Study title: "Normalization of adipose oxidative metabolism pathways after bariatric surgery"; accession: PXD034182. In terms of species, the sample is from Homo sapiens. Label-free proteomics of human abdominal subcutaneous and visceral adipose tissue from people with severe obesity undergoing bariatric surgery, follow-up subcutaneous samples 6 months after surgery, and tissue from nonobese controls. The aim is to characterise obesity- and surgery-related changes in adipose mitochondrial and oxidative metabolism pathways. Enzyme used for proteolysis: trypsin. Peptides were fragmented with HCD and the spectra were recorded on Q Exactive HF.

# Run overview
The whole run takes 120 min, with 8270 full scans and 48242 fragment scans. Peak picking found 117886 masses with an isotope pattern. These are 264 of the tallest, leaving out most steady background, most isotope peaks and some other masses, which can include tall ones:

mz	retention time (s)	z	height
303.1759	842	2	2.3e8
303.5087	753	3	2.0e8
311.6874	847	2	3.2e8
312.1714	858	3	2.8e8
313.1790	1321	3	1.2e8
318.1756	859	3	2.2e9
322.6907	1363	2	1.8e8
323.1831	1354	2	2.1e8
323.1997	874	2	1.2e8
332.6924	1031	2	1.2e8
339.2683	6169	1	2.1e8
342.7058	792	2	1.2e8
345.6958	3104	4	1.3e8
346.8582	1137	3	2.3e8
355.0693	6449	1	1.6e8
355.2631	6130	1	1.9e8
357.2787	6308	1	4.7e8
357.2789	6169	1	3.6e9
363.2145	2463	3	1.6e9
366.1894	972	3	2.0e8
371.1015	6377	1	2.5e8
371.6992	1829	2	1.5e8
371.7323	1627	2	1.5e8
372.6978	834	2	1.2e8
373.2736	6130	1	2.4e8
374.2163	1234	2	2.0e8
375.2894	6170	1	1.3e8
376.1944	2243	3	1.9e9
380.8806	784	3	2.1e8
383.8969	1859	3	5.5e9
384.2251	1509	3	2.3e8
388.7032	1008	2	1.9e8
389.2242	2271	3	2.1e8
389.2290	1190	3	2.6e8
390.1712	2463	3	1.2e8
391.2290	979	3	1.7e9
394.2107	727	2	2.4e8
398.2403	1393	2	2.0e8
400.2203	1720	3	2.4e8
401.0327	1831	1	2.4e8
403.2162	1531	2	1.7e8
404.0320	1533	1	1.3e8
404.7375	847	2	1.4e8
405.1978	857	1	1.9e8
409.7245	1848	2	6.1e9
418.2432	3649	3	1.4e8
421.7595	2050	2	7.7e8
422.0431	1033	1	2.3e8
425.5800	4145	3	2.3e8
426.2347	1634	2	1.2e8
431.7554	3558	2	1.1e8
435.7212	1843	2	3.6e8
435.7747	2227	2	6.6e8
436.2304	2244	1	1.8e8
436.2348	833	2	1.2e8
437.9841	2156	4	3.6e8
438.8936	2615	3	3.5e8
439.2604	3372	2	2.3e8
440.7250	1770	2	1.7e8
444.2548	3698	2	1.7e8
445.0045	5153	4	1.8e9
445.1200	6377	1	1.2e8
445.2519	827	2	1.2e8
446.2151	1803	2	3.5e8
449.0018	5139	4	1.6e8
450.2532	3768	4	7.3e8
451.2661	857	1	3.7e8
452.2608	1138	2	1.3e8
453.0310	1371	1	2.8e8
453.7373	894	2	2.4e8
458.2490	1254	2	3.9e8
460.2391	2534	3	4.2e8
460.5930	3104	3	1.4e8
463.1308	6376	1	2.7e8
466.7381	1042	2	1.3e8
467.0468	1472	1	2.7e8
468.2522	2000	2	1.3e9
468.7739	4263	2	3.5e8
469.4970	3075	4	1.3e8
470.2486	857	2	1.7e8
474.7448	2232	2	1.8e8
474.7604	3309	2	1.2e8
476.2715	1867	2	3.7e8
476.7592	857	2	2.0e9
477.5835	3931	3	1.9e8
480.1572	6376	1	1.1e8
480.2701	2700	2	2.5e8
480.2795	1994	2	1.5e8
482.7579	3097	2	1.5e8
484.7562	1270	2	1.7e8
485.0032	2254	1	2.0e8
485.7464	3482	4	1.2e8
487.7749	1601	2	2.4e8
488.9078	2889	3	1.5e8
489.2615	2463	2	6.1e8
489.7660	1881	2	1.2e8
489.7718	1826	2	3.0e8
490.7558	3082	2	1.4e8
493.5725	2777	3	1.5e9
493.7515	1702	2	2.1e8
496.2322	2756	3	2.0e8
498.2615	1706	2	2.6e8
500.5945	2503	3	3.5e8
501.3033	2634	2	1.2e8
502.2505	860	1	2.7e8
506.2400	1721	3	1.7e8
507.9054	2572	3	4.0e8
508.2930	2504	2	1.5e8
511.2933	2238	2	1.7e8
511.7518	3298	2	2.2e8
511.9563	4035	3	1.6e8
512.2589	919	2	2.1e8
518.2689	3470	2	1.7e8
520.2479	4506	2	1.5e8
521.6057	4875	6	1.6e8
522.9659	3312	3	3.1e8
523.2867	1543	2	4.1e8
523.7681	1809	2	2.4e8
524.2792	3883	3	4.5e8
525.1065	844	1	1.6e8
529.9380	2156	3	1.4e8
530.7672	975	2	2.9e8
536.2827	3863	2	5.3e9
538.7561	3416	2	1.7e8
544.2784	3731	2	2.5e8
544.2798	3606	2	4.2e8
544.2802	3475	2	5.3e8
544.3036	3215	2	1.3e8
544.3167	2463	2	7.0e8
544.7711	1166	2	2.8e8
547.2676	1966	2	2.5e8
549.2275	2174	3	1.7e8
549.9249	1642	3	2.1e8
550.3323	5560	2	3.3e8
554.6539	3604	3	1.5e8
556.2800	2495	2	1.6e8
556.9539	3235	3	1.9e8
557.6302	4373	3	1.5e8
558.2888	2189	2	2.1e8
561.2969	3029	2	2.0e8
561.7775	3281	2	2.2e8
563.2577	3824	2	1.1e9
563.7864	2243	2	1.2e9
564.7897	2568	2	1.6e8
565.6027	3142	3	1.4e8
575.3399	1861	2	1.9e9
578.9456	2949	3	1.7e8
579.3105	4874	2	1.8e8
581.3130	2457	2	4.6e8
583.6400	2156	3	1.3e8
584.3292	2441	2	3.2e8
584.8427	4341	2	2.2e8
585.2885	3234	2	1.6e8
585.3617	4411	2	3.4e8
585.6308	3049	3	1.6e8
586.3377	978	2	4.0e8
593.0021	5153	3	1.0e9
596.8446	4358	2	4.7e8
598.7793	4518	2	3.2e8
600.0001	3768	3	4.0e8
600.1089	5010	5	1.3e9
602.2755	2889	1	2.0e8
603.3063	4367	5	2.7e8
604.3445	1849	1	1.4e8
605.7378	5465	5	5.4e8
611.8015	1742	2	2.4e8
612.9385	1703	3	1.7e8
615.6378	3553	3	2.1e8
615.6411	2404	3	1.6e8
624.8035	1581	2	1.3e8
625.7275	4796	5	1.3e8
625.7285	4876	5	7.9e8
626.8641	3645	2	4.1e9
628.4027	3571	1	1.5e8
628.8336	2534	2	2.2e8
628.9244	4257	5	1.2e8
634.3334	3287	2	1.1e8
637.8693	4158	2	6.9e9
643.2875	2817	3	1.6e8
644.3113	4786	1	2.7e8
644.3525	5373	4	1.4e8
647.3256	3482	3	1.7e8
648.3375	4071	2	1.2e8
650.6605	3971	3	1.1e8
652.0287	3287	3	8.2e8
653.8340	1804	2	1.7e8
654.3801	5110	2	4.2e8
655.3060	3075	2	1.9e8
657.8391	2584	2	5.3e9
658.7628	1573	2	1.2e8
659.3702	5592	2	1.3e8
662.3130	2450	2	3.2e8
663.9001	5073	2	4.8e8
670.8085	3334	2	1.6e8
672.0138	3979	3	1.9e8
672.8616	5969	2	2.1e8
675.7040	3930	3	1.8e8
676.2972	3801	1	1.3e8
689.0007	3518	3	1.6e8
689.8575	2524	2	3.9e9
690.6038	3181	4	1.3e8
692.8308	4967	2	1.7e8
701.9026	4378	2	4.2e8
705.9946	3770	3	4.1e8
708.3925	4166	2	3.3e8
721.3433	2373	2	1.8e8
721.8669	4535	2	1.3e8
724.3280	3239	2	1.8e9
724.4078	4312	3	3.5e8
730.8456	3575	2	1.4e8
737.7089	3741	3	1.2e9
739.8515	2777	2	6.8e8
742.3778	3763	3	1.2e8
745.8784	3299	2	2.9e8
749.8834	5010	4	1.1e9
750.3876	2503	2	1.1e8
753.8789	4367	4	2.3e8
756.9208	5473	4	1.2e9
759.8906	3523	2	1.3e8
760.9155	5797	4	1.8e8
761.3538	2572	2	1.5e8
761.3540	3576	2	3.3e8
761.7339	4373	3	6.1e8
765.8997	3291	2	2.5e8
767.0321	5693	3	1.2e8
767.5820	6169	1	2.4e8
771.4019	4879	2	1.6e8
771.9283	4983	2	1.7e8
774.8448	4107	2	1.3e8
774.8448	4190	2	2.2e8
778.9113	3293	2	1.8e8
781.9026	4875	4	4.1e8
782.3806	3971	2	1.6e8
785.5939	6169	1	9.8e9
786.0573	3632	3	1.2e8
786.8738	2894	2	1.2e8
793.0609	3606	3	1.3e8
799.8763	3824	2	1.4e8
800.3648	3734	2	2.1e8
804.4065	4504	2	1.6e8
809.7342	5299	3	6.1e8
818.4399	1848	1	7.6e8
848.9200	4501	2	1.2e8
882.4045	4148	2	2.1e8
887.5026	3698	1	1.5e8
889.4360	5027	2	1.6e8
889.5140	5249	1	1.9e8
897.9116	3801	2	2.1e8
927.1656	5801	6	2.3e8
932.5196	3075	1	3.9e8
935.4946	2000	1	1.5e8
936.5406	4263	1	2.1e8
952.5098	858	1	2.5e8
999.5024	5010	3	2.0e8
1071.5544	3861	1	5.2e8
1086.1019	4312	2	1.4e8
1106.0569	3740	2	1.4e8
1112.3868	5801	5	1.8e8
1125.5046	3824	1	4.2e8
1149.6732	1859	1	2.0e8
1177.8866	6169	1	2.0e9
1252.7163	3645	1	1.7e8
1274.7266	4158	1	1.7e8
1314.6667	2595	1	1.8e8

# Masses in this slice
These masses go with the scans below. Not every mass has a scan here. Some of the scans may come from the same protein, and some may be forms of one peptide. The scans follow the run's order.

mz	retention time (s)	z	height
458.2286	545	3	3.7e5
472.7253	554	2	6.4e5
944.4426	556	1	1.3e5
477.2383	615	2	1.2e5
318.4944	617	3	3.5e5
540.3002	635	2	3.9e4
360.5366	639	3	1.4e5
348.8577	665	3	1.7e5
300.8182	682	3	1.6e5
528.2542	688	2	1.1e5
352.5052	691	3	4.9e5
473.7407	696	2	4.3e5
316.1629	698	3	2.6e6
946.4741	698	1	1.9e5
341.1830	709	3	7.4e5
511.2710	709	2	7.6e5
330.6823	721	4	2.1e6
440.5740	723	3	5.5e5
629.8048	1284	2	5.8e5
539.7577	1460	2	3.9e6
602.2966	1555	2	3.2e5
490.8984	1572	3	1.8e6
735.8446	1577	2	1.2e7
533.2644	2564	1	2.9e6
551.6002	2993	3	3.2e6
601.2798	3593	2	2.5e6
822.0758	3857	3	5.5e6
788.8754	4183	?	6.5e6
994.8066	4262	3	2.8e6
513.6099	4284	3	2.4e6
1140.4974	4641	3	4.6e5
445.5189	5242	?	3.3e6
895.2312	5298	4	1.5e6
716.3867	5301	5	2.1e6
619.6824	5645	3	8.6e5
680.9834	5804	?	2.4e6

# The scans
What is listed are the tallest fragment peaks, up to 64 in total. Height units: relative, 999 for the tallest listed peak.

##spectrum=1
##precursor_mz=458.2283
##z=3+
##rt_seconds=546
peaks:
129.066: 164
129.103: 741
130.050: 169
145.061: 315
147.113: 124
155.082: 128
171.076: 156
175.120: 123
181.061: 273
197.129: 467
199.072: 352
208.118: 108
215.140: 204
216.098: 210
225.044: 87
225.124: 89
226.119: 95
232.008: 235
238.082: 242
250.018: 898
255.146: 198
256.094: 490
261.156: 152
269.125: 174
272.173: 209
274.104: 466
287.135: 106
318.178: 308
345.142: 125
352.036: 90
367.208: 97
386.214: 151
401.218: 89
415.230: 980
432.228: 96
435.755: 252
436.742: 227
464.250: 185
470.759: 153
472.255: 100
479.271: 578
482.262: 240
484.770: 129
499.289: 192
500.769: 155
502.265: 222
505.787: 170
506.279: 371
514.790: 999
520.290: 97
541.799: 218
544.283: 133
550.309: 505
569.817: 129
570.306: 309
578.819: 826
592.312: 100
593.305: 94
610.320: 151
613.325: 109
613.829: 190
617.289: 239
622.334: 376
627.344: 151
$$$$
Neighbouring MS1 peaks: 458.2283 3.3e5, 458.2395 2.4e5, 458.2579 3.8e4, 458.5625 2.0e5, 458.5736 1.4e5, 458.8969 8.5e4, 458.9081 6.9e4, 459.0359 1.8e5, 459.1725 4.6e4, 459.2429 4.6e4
Sequence: ELKEQQDSPGNK - 0.99
Peak identities: y4 (415.230), y1-H2O (129.103), y3 (318.178), b4-H2O (482.262), y6 (617.289), y5 (502.265), a2 (215.140), y2 (261.156), b5-H2O (610.320), y1 (147.113), y4^2 (208.118), b2-H2O (225.124)

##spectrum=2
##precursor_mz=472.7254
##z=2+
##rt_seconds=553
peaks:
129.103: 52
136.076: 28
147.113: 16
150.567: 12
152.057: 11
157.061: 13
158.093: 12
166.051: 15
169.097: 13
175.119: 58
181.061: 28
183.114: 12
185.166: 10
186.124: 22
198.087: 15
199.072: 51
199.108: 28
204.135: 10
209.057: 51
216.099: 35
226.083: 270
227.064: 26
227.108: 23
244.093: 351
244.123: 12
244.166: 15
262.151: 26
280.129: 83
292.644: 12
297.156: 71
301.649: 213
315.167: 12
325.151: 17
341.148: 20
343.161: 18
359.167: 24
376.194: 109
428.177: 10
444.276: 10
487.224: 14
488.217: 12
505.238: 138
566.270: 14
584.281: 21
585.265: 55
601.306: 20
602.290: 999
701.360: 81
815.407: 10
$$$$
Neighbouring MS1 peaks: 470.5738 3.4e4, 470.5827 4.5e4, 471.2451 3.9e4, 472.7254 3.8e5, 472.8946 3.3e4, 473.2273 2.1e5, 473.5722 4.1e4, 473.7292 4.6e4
Sequence: ENVPENSR - 0.99
Peak identities: y5 (602.290), b2 (244.093), b2-H2O (226.083), y5^2 (301.649), y4 (505.238), y3 (376.194), y6 (701.360), y1 (175.119), y5-NH3 (585.265), a2 (216.099), y2 (262.151), b2-NH3 (227.064), y3-NH3 (359.167), y5-H2O (584.281), int. PEN (341.148), b3 (343.161), b3-H2O (325.151), y4-H2O (487.224), y5-H2O^2 (292.644), a3 (315.167), y1-NH3 (158.093), int. PENS (428.177), y7 (815.407)

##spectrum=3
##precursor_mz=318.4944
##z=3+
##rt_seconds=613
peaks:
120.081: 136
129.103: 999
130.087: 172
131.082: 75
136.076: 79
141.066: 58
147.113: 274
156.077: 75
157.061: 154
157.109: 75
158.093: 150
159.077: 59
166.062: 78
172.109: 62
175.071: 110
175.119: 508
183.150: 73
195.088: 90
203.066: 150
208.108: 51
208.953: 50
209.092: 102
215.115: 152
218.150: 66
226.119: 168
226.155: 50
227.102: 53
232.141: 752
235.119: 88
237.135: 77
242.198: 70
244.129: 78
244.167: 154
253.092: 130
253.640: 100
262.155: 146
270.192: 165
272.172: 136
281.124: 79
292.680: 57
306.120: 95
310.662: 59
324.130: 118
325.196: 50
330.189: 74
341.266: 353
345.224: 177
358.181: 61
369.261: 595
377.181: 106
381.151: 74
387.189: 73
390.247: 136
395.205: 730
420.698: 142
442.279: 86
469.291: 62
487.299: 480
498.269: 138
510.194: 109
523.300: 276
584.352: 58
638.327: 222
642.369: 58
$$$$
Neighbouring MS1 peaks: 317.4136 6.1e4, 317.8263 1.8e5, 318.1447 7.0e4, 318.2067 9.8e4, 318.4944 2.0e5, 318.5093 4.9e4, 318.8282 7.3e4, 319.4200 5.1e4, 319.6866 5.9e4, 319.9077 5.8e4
Sequence: ISDDKYGR - 0.99
Peak identities: y2 (232.141), y3 (395.205), y1 (175.119), y4 (523.300), y5 (638.327), y2-NH3 (215.115), y1-NH3 (158.093), y4^2 (262.155), y7^2 (420.698), y6^2 (377.181), y4-NH3^2 (253.640), immonium Y (136.076), y1-H2O (157.109), y5-H2O^2 (310.662)
Looks chimeric with: ADHGEPIGR [z=3] - b3 (324.130), y3 (345.224), b4 (381.151), y4 (442.279), b5 (510.194)

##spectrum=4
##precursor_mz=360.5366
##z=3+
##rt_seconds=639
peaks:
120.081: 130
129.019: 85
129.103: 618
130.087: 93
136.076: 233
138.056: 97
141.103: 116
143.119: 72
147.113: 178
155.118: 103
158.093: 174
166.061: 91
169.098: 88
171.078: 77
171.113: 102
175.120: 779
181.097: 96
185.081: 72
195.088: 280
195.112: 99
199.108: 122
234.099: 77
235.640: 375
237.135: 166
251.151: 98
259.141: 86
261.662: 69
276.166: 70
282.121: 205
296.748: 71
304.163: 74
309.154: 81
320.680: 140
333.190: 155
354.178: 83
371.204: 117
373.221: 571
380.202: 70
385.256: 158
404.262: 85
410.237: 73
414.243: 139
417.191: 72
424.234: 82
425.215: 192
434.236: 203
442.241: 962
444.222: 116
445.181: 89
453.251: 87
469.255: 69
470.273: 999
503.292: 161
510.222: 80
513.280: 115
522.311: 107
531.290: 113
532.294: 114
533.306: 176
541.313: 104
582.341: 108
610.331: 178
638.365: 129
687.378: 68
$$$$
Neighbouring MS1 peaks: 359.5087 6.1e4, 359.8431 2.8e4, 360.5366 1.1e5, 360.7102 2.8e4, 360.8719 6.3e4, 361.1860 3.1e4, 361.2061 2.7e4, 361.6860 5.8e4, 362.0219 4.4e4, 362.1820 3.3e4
Sequence: KGGQAPAPPTR - 0.99
Peak identities: y4 (470.273), b5 (442.241), y1 (175.120), y3 (373.221), y4^2 (235.640), b5-NH3 (425.215), b7 (610.331), y1-NH3 (158.093), y6 (638.365), int. PT (199.108), b4 (371.204), a7 (582.341), y5 (541.313), int. PT-CO (171.113), int. PP (195.112), int. PT-H2O (181.097), b2-NH3 (169.098), b10^2 (453.251), y2-NH3 (259.141), b4-NH3 (354.178), b5-H2O (424.234), y2 (276.166)

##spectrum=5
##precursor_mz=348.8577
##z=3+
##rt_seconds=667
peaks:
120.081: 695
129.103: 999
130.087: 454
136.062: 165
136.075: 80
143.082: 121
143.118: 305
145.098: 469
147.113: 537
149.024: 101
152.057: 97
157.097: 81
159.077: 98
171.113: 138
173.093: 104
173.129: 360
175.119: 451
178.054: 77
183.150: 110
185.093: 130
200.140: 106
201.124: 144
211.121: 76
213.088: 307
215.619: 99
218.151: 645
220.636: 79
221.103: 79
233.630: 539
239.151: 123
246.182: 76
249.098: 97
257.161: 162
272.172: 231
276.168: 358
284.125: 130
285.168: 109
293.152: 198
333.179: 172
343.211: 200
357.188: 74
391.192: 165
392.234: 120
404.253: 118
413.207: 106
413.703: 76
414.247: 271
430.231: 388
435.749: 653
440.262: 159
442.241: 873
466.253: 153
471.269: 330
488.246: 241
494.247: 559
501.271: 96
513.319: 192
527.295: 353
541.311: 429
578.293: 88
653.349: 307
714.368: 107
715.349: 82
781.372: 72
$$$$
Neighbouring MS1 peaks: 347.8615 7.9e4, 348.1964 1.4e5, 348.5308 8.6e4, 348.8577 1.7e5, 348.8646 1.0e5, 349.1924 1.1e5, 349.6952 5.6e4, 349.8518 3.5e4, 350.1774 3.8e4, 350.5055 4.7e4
Sequence: AREHFGTVK - 0.99
Peak identities: y1-H2O (129.103), immonium F (120.081), b4 (494.247), y1 (147.113), y1-NH3 (130.087), y5^2 (276.168), b7-H2O^2 (391.192), a4 (466.253), y4 (404.253), y2 (246.182), b2-NH3 (211.121), b3 (357.188), b7-H2O (781.372)
Looks chimeric with: VRGEVAPDAK [z=3] - y2 (218.151), y3 (333.179), y4 (430.231), b4 (442.241), y5 (501.271), b5 (541.311)

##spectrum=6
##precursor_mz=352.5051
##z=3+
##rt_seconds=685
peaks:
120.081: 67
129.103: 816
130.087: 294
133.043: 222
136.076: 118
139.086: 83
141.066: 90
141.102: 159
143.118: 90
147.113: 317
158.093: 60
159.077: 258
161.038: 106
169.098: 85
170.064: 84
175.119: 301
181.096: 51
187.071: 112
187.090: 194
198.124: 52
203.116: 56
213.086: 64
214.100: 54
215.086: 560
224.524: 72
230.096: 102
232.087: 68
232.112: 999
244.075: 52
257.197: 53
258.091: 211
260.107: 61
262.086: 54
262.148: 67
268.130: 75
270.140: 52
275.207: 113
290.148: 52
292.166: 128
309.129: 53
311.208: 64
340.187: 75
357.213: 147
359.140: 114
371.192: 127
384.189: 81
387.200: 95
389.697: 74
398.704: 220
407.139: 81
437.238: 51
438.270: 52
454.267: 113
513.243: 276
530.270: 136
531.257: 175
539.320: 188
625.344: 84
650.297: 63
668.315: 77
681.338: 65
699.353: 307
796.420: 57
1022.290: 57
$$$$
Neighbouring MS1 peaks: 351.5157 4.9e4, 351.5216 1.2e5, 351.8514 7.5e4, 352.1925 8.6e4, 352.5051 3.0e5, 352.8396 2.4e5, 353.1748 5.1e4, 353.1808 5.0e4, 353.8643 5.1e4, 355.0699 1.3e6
Sequence: C[Carbamidomethyl]VPC[Carbamidomethyl]TYKK - 0.99
Peak identities: a2 (232.112), y1-H2O (129.103), y1 (147.113), y5 (699.353), y1-NH3 (130.087), a1 (133.043), y6^2 (398.704), y4 (539.320), immonium Y (136.076), int. PC[Carbamidomethyl]T (359.140), y2 (275.207), y6-H2O^2 (389.697), y5-H2O (681.338), int. PC[Carbamidomethyl]TYK (650.297), b2 (260.107), y2-H2O (257.197), y3 (438.270)

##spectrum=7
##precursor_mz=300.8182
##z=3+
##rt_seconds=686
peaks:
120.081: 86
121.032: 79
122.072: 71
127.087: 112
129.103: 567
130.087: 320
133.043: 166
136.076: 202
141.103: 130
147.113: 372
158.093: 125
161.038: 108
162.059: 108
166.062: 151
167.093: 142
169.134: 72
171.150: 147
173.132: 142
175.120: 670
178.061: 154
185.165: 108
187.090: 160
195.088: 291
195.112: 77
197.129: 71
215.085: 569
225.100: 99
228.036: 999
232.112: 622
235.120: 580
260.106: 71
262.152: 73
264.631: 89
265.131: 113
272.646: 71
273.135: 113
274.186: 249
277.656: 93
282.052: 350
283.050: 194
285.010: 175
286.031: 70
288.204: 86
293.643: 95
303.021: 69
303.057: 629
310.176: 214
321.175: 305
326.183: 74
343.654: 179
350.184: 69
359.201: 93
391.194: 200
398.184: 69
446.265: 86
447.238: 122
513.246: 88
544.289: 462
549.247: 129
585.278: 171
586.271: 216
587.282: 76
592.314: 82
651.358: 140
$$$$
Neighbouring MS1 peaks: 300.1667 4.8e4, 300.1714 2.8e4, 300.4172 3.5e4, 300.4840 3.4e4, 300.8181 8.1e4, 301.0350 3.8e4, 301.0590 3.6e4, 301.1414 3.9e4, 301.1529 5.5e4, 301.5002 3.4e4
Sequence: C[Carbamidomethyl]VPPHYK - 0.99
Peak identities: a2 (232.112), y1-H2O (129.103), y4 (544.289), y1 (147.113), y1-NH3 (130.087), y5^2 (321.175), y2 (310.176), immonium Y (136.076), a1 (133.043), y3 (447.238), y4^2 (272.646), b2 (260.106), int. PHY (398.184)

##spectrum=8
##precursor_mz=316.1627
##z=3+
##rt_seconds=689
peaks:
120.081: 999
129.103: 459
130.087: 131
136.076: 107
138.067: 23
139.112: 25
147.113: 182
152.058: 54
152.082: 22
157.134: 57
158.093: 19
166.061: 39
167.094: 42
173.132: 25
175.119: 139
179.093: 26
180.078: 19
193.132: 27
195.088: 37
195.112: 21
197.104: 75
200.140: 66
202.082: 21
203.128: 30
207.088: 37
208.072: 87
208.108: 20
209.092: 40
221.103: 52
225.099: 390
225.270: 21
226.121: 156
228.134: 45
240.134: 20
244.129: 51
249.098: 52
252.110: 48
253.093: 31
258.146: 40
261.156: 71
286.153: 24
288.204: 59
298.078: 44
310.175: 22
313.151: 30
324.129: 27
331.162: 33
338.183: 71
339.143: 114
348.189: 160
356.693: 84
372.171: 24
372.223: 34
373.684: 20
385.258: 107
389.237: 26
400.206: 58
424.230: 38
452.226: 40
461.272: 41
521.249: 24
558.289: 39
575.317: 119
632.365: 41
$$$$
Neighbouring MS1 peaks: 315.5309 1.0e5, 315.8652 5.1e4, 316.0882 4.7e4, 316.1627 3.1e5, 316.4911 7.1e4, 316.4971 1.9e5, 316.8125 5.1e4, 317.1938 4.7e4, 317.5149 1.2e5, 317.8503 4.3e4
Sequence: FSHNISNK - 0.99
Peak identities: immonium F (120.081), y1-H2O (129.103), y1 (147.113), y3 (348.189), y1-NH3 (130.087), y5 (575.317), int. SHN (339.143), y6^2 (356.693), y2 (261.156), y7^2 (400.206), y2-NH3 (244.129), y4 (461.272), int. SHNI (452.226), y5-NH3 (558.289), y3-NH3 (331.162), b3 (372.171)

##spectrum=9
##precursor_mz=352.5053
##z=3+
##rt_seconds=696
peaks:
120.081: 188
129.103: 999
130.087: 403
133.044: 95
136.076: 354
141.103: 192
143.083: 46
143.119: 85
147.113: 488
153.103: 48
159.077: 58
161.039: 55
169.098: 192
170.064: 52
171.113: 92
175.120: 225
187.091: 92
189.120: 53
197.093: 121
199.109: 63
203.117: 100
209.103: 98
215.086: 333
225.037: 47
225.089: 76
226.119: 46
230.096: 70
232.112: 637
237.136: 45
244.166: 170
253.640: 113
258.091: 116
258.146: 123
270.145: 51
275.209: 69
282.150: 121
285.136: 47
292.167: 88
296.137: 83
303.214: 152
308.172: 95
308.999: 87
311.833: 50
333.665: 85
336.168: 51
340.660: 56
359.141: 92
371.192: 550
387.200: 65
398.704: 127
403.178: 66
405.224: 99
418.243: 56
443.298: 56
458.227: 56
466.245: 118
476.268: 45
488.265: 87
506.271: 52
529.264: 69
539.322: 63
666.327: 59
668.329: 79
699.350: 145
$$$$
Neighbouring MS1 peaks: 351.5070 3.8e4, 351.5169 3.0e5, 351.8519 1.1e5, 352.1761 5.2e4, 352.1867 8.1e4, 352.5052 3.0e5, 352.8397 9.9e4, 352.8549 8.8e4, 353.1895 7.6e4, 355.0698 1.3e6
Same precursor as scan 6 and at about the same time. Shared peaks include scan 6's y1, y2, y4, y5 and y6^2.
Sequence: C[Carbamidomethyl]VPC[Carbamidomethyl]TYKK - 0.99
Peak identities: y1-H2O (129.103), a2 (232.112), y1 (147.113), y1-NH3 (130.087), immonium Y (136.076), y5 (699.350), y6^2 (398.704), a1 (133.044), int. PC[Carbamidomethyl]T (359.141), y2 (275.209), y4 (539.322)

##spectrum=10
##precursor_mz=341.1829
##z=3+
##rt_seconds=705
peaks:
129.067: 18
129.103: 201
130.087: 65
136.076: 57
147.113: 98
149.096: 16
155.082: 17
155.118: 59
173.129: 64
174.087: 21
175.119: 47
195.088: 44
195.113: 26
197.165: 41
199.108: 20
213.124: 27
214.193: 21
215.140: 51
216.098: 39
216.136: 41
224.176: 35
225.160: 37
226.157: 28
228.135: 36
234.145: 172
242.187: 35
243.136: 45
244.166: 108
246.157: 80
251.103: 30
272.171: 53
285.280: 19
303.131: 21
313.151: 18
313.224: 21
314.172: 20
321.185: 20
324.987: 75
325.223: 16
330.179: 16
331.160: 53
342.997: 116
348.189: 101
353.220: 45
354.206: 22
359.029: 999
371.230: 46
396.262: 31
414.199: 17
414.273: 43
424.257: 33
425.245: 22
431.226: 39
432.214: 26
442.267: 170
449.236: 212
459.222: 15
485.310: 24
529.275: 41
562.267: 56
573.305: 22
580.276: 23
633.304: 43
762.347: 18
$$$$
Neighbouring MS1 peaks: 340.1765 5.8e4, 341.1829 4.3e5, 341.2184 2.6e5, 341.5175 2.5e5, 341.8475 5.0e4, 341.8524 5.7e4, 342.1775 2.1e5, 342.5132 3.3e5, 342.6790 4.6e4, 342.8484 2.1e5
Sequence: KLEAMTNSK - 0.99
Peak identities: y4 (449.236), y1-H2O (129.103), y2 (234.145), b4 (442.267), y3 (348.189), y1 (147.113), y1-NH3 (130.087), y5-H2O (562.267), y3-NH3 (331.160), b3 (371.230), b3-H2O (353.220), y6-H2O (633.304), a4 (414.273), y2-H2O (216.136), y4-H2O (431.226), b2-NH3 (225.160), b2-H2O (224.176), b2 (242.187), b4-H2O (424.257), b4-NH3^2 (213.124), y4-NH3 (432.214), y5 (580.276), b5 (573.305), b3-NH3 (354.206), b4-NH3 (425.245), int. TNS (303.131), a2 (214.193), int. LEA (314.172), y7-H2O (762.347), y3-H2O (330.179)

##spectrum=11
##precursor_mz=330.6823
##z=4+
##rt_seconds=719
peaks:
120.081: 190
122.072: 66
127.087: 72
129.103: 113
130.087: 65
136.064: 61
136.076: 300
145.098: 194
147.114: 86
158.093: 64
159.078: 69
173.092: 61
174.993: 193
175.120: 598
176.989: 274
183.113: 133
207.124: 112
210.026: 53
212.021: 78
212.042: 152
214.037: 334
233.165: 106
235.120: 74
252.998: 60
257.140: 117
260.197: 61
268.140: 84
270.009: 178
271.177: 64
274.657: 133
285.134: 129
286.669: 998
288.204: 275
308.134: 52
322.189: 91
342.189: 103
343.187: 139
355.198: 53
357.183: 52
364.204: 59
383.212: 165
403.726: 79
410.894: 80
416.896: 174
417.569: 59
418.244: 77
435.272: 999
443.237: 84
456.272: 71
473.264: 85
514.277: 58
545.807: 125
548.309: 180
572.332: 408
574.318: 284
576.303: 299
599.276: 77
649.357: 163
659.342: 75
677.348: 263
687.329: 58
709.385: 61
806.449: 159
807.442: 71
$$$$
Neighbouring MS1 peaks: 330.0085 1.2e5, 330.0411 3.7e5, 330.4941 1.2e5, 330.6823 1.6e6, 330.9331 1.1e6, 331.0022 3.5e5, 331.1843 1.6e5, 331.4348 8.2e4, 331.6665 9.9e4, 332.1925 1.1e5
Sequence: ATGQRPHHFLR - 0.99
Peak identities: y3 (435.272), y4^2 (286.669), y1 (175.120), y4 (572.332), y9^2 (574.318), y2 (288.204), a2 (145.098), immonium F (120.081), y10^3 (416.896), y9^3 (383.212), y6 (806.449), int. HF (285.134), y8^2 (545.807), int. HF-CO (257.140), int. PH-CO (207.124), int. GQR (342.189), y7-NH3^2 (473.264), int. TGQR (443.237), y6^2 (403.726), y3-NH3 (418.244), int. PH (235.120), int. TG (159.078), y2-NH3 (271.177), y1-NH3 (158.093), b2 (173.092), y5 (709.385), y8^3 (364.204), b5 (514.277), y5^2 (355.198)

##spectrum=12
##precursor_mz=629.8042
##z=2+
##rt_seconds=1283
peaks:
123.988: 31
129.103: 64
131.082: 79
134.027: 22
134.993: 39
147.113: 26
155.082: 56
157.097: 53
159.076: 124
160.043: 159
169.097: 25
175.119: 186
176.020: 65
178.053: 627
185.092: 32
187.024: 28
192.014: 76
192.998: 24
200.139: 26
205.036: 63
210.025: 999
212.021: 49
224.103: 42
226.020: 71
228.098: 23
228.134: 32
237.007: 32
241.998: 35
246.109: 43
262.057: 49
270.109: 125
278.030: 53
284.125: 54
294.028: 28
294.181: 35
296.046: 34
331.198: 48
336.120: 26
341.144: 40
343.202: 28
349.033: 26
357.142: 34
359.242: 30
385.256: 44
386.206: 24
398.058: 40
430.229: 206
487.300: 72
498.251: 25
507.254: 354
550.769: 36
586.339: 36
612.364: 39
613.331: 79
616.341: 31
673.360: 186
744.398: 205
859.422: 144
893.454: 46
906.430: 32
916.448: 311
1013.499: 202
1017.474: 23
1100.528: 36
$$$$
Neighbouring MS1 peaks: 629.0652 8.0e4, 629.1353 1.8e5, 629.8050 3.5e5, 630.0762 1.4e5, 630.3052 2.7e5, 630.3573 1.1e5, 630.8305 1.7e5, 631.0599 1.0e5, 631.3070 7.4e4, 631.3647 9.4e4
Sequence: SASPGDAGEQAIR - 0.99
Peak identities: y10^2 (507.254), y9 (916.448), y7 (744.398), y10 (1013.499), y6 (673.360), y1 (175.119), y8 (859.422), int. PGD (270.109), b2 (159.076), a2 (131.082), y4 (487.300), b3 (246.109), int. PGDA (341.144), y11 (1100.528), y11^2 (550.769), int. SPGD (357.142), y5 (616.341), y3 (359.242), y10-H2O^2 (498.251), b3-H2O (228.098)

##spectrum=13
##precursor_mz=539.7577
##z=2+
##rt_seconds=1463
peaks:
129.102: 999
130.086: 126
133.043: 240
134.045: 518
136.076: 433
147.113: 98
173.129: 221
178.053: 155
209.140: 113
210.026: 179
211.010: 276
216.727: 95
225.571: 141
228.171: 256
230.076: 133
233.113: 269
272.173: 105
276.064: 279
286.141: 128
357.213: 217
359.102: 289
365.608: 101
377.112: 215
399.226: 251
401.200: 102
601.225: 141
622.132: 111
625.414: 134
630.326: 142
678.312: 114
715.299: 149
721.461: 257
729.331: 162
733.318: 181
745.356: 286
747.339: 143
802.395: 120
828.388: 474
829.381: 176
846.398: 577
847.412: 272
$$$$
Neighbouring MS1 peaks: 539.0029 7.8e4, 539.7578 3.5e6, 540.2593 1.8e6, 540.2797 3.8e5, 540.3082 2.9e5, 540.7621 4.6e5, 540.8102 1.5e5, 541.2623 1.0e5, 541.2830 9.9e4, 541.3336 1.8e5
Sequence: VKEIC[Carbamidomethyl]DTVD - 0.98
Peak identities: b7 (846.398), y1 (134.045), b7-H2O (828.388), int. C[Carbamidomethyl]DT-H2O (359.102), b6 (745.356), y2 (233.113), b2 (228.171), immonium C(cam) (133.043), b3 (357.213), int. C[Carbamidomethyl]DT (377.112), b7-NH3 (829.381), b5 (630.326)

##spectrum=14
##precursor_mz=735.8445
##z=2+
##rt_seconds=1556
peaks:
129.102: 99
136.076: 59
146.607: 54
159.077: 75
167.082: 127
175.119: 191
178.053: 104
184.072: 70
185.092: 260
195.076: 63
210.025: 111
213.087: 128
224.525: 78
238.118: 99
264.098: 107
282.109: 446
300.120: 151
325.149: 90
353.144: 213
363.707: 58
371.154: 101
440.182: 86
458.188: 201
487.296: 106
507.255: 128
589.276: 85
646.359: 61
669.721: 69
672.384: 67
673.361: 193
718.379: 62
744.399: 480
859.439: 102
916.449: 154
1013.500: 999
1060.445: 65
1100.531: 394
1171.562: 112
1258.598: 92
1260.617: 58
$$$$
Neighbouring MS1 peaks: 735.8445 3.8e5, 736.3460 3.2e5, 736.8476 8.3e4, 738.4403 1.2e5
Against scan 12, the neutral mass is about 212.08 Da heavier. The peaks in common include that scan's y1, y4, y6, y7, y9, y10, y10^2 and y11. Shifted by that mass: that scan's b2 to 371.154 (b4 here), b3 to 458.188 (b5 here).
Sequence: DPSASPGDAGEQAIR - 0.99
Peak identities: y10 (1013.500), y7 (744.399), b3-H2O (282.109), y11 (1100.531), a2 (185.092), b4-H2O (353.144), b5 (458.188), y6 (673.361), y1 (175.119), y9 (916.449), b3 (300.120), y10^2 (507.255), b2 (213.087), y12 (1171.562), y4 (487.296), b4 (371.154), y13 (1258.598), b5-H2O (440.182), int. SA (159.077), b2-H2O (195.076)

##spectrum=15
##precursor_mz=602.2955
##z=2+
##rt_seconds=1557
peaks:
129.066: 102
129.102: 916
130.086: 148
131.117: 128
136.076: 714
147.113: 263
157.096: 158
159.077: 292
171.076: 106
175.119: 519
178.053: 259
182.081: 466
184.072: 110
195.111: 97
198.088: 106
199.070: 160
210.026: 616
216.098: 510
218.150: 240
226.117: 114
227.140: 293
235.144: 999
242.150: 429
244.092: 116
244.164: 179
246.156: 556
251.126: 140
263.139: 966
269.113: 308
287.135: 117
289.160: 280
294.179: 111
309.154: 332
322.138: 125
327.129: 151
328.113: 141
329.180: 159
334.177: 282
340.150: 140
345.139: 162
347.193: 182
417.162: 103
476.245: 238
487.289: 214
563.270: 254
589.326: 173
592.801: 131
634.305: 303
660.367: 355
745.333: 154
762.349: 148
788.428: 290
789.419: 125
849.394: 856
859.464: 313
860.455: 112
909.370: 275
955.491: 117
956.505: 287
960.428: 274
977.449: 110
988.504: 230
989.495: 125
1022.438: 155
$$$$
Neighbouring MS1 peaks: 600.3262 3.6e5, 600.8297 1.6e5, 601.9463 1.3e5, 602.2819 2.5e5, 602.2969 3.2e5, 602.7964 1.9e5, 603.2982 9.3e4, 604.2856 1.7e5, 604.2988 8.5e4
Sequence: [Acetyl]-ALQSQASEEAK - 0.99
Peak identities: y1-H2O (129.102), y8 (849.394), y6 (634.305), b2 (227.140), y9-NH3 (960.428), y1 (147.113), y5 (563.270), y2 (218.150), y3 (347.193), y3-H2O (329.180), y7-NH3 (745.333), y1-NH3 (130.086), int. SQA (287.135), y9 (977.449), int. ASEE (417.162)
Looks chimeric with: TNEAQAIETAR [z=2] - y1 (175.119), b2 (216.098), y2 (246.156), b3 (345.139), y4 (476.245), y6 (660.367), y7 (788.428), y8 (859.464), y9 (988.504)

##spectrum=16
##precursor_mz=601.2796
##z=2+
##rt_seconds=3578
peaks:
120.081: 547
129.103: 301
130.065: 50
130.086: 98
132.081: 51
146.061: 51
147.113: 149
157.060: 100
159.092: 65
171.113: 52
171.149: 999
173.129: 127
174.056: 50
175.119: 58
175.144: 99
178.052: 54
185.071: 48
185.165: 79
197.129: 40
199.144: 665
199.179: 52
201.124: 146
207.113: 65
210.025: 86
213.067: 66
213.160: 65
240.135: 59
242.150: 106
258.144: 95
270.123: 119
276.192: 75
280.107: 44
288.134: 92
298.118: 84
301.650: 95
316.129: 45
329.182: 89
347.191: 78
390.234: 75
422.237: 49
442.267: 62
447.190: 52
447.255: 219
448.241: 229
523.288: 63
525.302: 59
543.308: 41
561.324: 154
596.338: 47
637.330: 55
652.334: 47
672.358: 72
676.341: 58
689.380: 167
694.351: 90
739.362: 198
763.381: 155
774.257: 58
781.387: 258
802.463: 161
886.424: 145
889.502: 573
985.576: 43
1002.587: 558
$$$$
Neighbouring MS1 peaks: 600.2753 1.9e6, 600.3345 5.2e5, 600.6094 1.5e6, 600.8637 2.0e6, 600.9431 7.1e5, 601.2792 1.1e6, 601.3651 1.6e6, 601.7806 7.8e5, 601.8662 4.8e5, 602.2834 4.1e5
Sequence: EWFSETFQK - 0.99
Peak identities: immonium F (120.081), y1-H2O (129.103), y6 (739.362), y1 (147.113), y7 (886.424), y1-NH3 (130.086), y2-NH3 (258.144), a2 (288.134), b2-H2O (298.118), immonium W (159.092), y4 (523.288), y3 (422.237), y5 (652.334), b2 (316.129)
Looks chimeric with: VVISLQLTAEK [z=2] - b2 (199.144), y3 (347.191), y4 (448.241), y5 (561.324), y6 (689.380), y7 (802.463), y8 (889.502), y9 (1002.587)

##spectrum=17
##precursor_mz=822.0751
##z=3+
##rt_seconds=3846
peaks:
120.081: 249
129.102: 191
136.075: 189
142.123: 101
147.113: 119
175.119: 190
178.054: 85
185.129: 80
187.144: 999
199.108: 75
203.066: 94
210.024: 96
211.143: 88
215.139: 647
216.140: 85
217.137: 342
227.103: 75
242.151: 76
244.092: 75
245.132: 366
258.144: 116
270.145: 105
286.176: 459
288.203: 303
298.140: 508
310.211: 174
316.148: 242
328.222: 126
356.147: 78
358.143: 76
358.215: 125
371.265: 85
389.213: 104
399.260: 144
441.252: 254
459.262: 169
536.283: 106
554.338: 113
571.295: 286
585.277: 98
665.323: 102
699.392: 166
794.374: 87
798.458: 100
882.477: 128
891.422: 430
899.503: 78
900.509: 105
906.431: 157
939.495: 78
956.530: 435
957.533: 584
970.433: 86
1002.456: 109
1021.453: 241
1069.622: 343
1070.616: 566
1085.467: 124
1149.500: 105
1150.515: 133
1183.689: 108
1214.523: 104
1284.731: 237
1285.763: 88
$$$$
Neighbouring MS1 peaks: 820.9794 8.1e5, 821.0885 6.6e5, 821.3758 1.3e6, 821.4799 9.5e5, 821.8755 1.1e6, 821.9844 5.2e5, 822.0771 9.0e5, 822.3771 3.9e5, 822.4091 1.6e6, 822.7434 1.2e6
Sequence: TIAILGAGHYVYADQPEEFNQK - 0.90
Peak identities: a2 (187.144), b2 (215.139), b3 (286.176), y7 (891.422), immonium F (120.081), y1-H2O (129.102), immonium Y (136.075), b4 (399.260), y1 (147.113), y2-NH3 (258.144), y8-NH3 (1002.456), y4 (536.283), y3 (389.213), y5 (665.323), y6 (794.374), b2+i (216.140), a4 (371.265), int. PEE (356.147), int. LGA (242.151)

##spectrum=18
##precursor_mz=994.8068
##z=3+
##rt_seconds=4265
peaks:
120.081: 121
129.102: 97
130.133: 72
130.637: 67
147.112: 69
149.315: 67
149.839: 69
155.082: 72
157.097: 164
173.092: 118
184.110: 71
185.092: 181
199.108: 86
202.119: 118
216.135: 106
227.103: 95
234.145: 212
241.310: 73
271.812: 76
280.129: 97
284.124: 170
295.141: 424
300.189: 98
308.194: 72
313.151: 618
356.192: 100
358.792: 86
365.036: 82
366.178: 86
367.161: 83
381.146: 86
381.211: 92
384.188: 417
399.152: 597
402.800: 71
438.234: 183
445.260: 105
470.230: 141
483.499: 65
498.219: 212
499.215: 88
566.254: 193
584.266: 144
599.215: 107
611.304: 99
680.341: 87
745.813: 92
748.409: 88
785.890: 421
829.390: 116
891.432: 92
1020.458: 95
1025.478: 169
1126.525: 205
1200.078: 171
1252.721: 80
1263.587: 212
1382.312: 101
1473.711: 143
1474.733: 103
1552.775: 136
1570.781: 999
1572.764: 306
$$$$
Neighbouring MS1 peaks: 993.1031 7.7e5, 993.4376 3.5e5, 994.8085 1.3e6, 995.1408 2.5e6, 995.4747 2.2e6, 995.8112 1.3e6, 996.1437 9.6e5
Sequence: EAPSQAPEGDVISMPPLHTSEEELGFSK - 0.90
Peak identities: y14 (1570.781), int. PSQ (313.151), int. PEGD (399.152), int. PSQ-H2O (295.141), y14^2 (785.890), int. APSQ (384.188), y11 (1263.587), int. PEGDV (498.219), y2 (234.145), y10 (1126.525), b6-H2O (566.254), y4 (438.234), y22^2 (1200.078), int. PEG (284.124), y9 (1025.478), b6 (584.266), y13 (1473.711), y14-H2O (1552.775), immonium F (120.081), a2 (173.092), y2-H2O (216.135), int. PEGDVI (611.304), int. VIS (300.189), b3-H2O (280.129), y1-H2O (129.102), y3 (381.211), b4-H2O (367.161), int. PPL (308.194), y1 (147.112)

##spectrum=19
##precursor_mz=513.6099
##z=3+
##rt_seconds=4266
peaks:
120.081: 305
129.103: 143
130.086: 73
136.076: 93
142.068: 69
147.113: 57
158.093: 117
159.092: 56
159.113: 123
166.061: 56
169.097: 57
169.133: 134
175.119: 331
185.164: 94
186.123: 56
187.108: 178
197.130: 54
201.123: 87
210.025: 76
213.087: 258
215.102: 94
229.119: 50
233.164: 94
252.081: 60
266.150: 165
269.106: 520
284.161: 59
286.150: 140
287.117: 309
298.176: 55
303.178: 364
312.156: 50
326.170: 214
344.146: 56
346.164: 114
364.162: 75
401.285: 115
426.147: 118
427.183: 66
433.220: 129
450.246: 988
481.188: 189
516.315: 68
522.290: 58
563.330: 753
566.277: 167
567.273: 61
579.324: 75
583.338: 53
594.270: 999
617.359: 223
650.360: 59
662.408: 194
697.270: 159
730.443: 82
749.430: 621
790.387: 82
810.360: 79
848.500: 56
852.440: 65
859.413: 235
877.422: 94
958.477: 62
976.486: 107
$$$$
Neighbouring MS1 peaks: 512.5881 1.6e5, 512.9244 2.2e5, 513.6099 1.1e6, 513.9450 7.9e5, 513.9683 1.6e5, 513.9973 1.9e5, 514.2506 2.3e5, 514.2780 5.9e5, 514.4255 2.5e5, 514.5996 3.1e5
Sequence: MHPDIPVSVIFGAR - 0.99
Peak identities: b5 (594.270), y4 (450.246), y5 (563.330), y7 (749.430), b2 (269.106), y3 (303.178), y1 (175.119), immonium F (120.081), int. PD (213.087), b8-H2O (859.413), int. PDI (326.170), b4 (481.188), int. VS (187.108), a5 (566.277), int. PVS-H2O (266.150), y3-NH3 (286.150), int. PV-CO (169.133), y4-NH3 (433.220), int. VS-CO (159.113), y1-NH3 (158.093), b6^2 (346.164), b9 (976.486), b8 (877.422), int. DI-CO (201.123), b7 (790.387), b9-H2O (958.477), int. PVS (284.161), int. PDIPV (522.290), int. VS-H2O (169.097), y8 (848.500), int. PV (197.130), int. DI (229.119)

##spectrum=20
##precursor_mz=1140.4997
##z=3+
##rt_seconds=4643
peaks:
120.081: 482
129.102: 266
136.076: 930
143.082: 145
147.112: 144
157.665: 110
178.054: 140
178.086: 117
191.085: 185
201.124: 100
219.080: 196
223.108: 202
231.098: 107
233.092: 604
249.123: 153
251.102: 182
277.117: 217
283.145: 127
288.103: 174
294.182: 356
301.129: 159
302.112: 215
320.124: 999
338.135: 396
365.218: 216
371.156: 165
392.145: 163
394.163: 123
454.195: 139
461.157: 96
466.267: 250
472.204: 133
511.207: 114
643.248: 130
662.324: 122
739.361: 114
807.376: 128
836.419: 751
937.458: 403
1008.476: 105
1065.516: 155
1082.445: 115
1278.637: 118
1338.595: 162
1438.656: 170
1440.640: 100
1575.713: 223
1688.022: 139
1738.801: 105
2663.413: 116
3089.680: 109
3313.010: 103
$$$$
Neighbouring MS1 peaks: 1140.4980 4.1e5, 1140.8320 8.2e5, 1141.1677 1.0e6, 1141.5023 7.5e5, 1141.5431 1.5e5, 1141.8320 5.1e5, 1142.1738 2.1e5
Sequence: YSSMFEDDTVTEYIYHC[Carbamidomethyl]NVQTPSGETAFK - 0.99
Peak identities: b3-H2O (320.124), immonium Y (136.076), y8 (836.419), b2-H2O (233.092), immonium F (120.081), y9 (937.458), b3 (338.135), y2 (294.182), y1-H2O (129.102), y4 (466.267), y14 (1575.713), int. FE (277.117), y3 (365.218), a2 (223.108), int. SM (219.080), int. SM-CO (191.085), b2 (251.102), y13 (1438.656), int. PSGE (371.156), int. FED (392.145), int. YH (301.129), y10 (1065.516), int. FE-CO (249.123), y1 (147.112), int. PSGET (472.204), int. TEY (394.163), y12 (1278.637), int. HC[Carbamidomethyl]NV (511.207), y7 (739.361), int. TE (231.098), y15 (1738.801), int. TV (201.124), int. YHC[Carbamidomethyl] (461.157)

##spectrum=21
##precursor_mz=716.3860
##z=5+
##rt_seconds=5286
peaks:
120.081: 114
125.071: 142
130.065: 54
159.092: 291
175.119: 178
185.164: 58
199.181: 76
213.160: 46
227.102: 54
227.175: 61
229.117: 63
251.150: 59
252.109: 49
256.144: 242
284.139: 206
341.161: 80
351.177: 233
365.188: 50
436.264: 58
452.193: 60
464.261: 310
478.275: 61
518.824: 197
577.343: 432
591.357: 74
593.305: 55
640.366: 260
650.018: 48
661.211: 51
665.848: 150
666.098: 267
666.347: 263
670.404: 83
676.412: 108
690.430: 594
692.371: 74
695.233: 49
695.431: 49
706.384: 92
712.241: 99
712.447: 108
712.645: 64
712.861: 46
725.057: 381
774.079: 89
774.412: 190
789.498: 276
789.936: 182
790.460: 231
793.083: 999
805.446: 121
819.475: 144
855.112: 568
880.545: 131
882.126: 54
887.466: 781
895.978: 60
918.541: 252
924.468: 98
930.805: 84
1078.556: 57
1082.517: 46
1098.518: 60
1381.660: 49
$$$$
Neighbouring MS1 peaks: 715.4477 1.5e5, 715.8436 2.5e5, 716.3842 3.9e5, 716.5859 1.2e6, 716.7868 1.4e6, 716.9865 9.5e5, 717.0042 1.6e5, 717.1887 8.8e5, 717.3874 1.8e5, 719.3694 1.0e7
Sequence: VNHLILVEPWGFPERPDLADQDRPIPVWIR - 0.99
Peak identities: y20^3 (793.083), y22^3 (887.466), b6 (690.430), y21^3 (855.112), b5 (577.343), y18^3 (725.057), b4 (464.261), immonium W (159.092), b7 (789.498), y10^2 (640.366), b8 (918.541), int. PW-CO (256.144), b3 (351.177), int. PW (284.139), y8^2 (518.824), y19^3+i (774.412), y13^2 (789.936), y1 (175.119), y7 (880.545), immonium F (120.081), y19^3 (774.079), y5 (670.404), int. PWG (341.161), int. LI-CO (199.181), int. VE (229.117), int. NHLI (478.275), int. LI (227.175), y15^2 (895.978), int. HL (251.150), a4 (436.264), int. LV-CO (185.164), y18-NH3^2 (1078.556), int. EP (227.102), int. NH (252.109), int. LV (213.160)

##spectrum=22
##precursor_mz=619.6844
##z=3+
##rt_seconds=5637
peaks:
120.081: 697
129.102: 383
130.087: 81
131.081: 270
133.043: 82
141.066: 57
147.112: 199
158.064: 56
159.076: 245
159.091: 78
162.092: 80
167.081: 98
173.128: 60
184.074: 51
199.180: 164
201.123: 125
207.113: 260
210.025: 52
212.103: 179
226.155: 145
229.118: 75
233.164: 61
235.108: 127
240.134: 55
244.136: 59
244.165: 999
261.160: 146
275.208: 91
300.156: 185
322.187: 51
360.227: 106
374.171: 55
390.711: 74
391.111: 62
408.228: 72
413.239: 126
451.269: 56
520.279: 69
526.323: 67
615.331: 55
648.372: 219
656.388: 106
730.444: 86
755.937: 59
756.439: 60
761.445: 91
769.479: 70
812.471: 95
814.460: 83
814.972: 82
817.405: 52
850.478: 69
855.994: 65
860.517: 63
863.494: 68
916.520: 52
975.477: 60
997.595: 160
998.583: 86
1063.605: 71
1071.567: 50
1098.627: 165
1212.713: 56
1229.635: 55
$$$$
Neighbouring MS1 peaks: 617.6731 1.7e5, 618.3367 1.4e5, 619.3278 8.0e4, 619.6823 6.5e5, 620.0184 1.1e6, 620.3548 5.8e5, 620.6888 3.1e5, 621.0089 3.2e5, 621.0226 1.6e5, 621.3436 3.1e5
Sequence: unknown

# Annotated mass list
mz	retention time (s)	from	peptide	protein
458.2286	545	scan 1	ELKEQQDSPGNK	SERPINF2
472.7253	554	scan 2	ENVPENSR	SH3BGRL
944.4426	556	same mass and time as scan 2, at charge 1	ENVPENSR	SH3BGRL
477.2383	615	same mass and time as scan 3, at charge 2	ISDDKYGR	ARCN1
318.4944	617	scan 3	ISDDKYGR	ARCN1
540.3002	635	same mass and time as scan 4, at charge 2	KGGQAPAPPTR	SCIN
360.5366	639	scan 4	KGGQAPAPPTR	SCIN
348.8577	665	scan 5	AREHFGTVK	TSN
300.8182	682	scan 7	C[Carbamidomethyl]VPPHYK	TIMM10
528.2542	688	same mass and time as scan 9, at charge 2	C[Carbamidomethyl]VPC[Carbamidomethyl]TYKK	ABHD5
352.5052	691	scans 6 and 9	C[Carbamidomethyl]VPC[Carbamidomethyl]TYKK	ABHD5
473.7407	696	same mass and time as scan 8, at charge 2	FSHNISNK	ABHD5
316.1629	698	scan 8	FSHNISNK	ABHD5
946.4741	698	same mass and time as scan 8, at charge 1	FSHNISNK	ABHD5
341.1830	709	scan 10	KLEAMTNSK	VCL
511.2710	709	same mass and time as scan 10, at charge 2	KLEAMTNSK	VCL
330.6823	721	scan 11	ATGQRPHHFLR	WARS1
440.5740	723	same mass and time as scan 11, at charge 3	ATGQRPHHFLR	WARS1
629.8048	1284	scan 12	SASPGDAGEQAIR	VCL
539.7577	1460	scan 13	VKEIC[Carbamidomethyl]DTVD	ABHD5
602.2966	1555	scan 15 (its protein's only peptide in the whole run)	[Acetyl]-ALQSQASEEAK	SLC16A2 (rests on one peptide)
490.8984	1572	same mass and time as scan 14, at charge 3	DPSASPGDAGEQAIR	VCL
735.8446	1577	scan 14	DPSASPGDAGEQAIR	VCL
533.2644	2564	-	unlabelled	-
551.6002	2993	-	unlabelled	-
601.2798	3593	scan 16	EWFSETFQK	APOC1
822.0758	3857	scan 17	TIAILGAGHYVYADQPEEFNQK	ABHD5
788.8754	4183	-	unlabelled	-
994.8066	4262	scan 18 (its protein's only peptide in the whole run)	EAPSQAPEGDVISMPPLHTSEEELGFSK	CD300LG (rests on one peptide)
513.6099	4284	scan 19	MHPDIPVSVIFGAR	ABHD5
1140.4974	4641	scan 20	YSSMFEDDTVTEYIYHC[Carbamidomethyl]NVQTPSGETAFK	ABHD5
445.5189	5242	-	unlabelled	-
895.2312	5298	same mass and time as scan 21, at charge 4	VNHLILVEPWGFPERPDLADQDRPIPVWIR	ABHD5
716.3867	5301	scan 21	VNHLILVEPWGFPERPDLADQDRPIPVWIR	ABHD5
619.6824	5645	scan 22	unlabelled	-
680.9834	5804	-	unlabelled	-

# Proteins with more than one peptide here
- Scans 6, 8, 9, 13, 17, 19, 20 and 21: 7 peptides of 1-acylglycerol-3-phosphate O-acyltransferase ABHD5 (ABHD5, Q8WTS1). These scans cover residues 45-52, 68-75, 170-199, 236-264, 284-297 and 319-349 of its 349 residues.
- Scans 10, 12 and 14: 3 peptides of Vinculin (VCL, P18206). These scans cover residues 286-300 and 373-381 of its 1134 residues.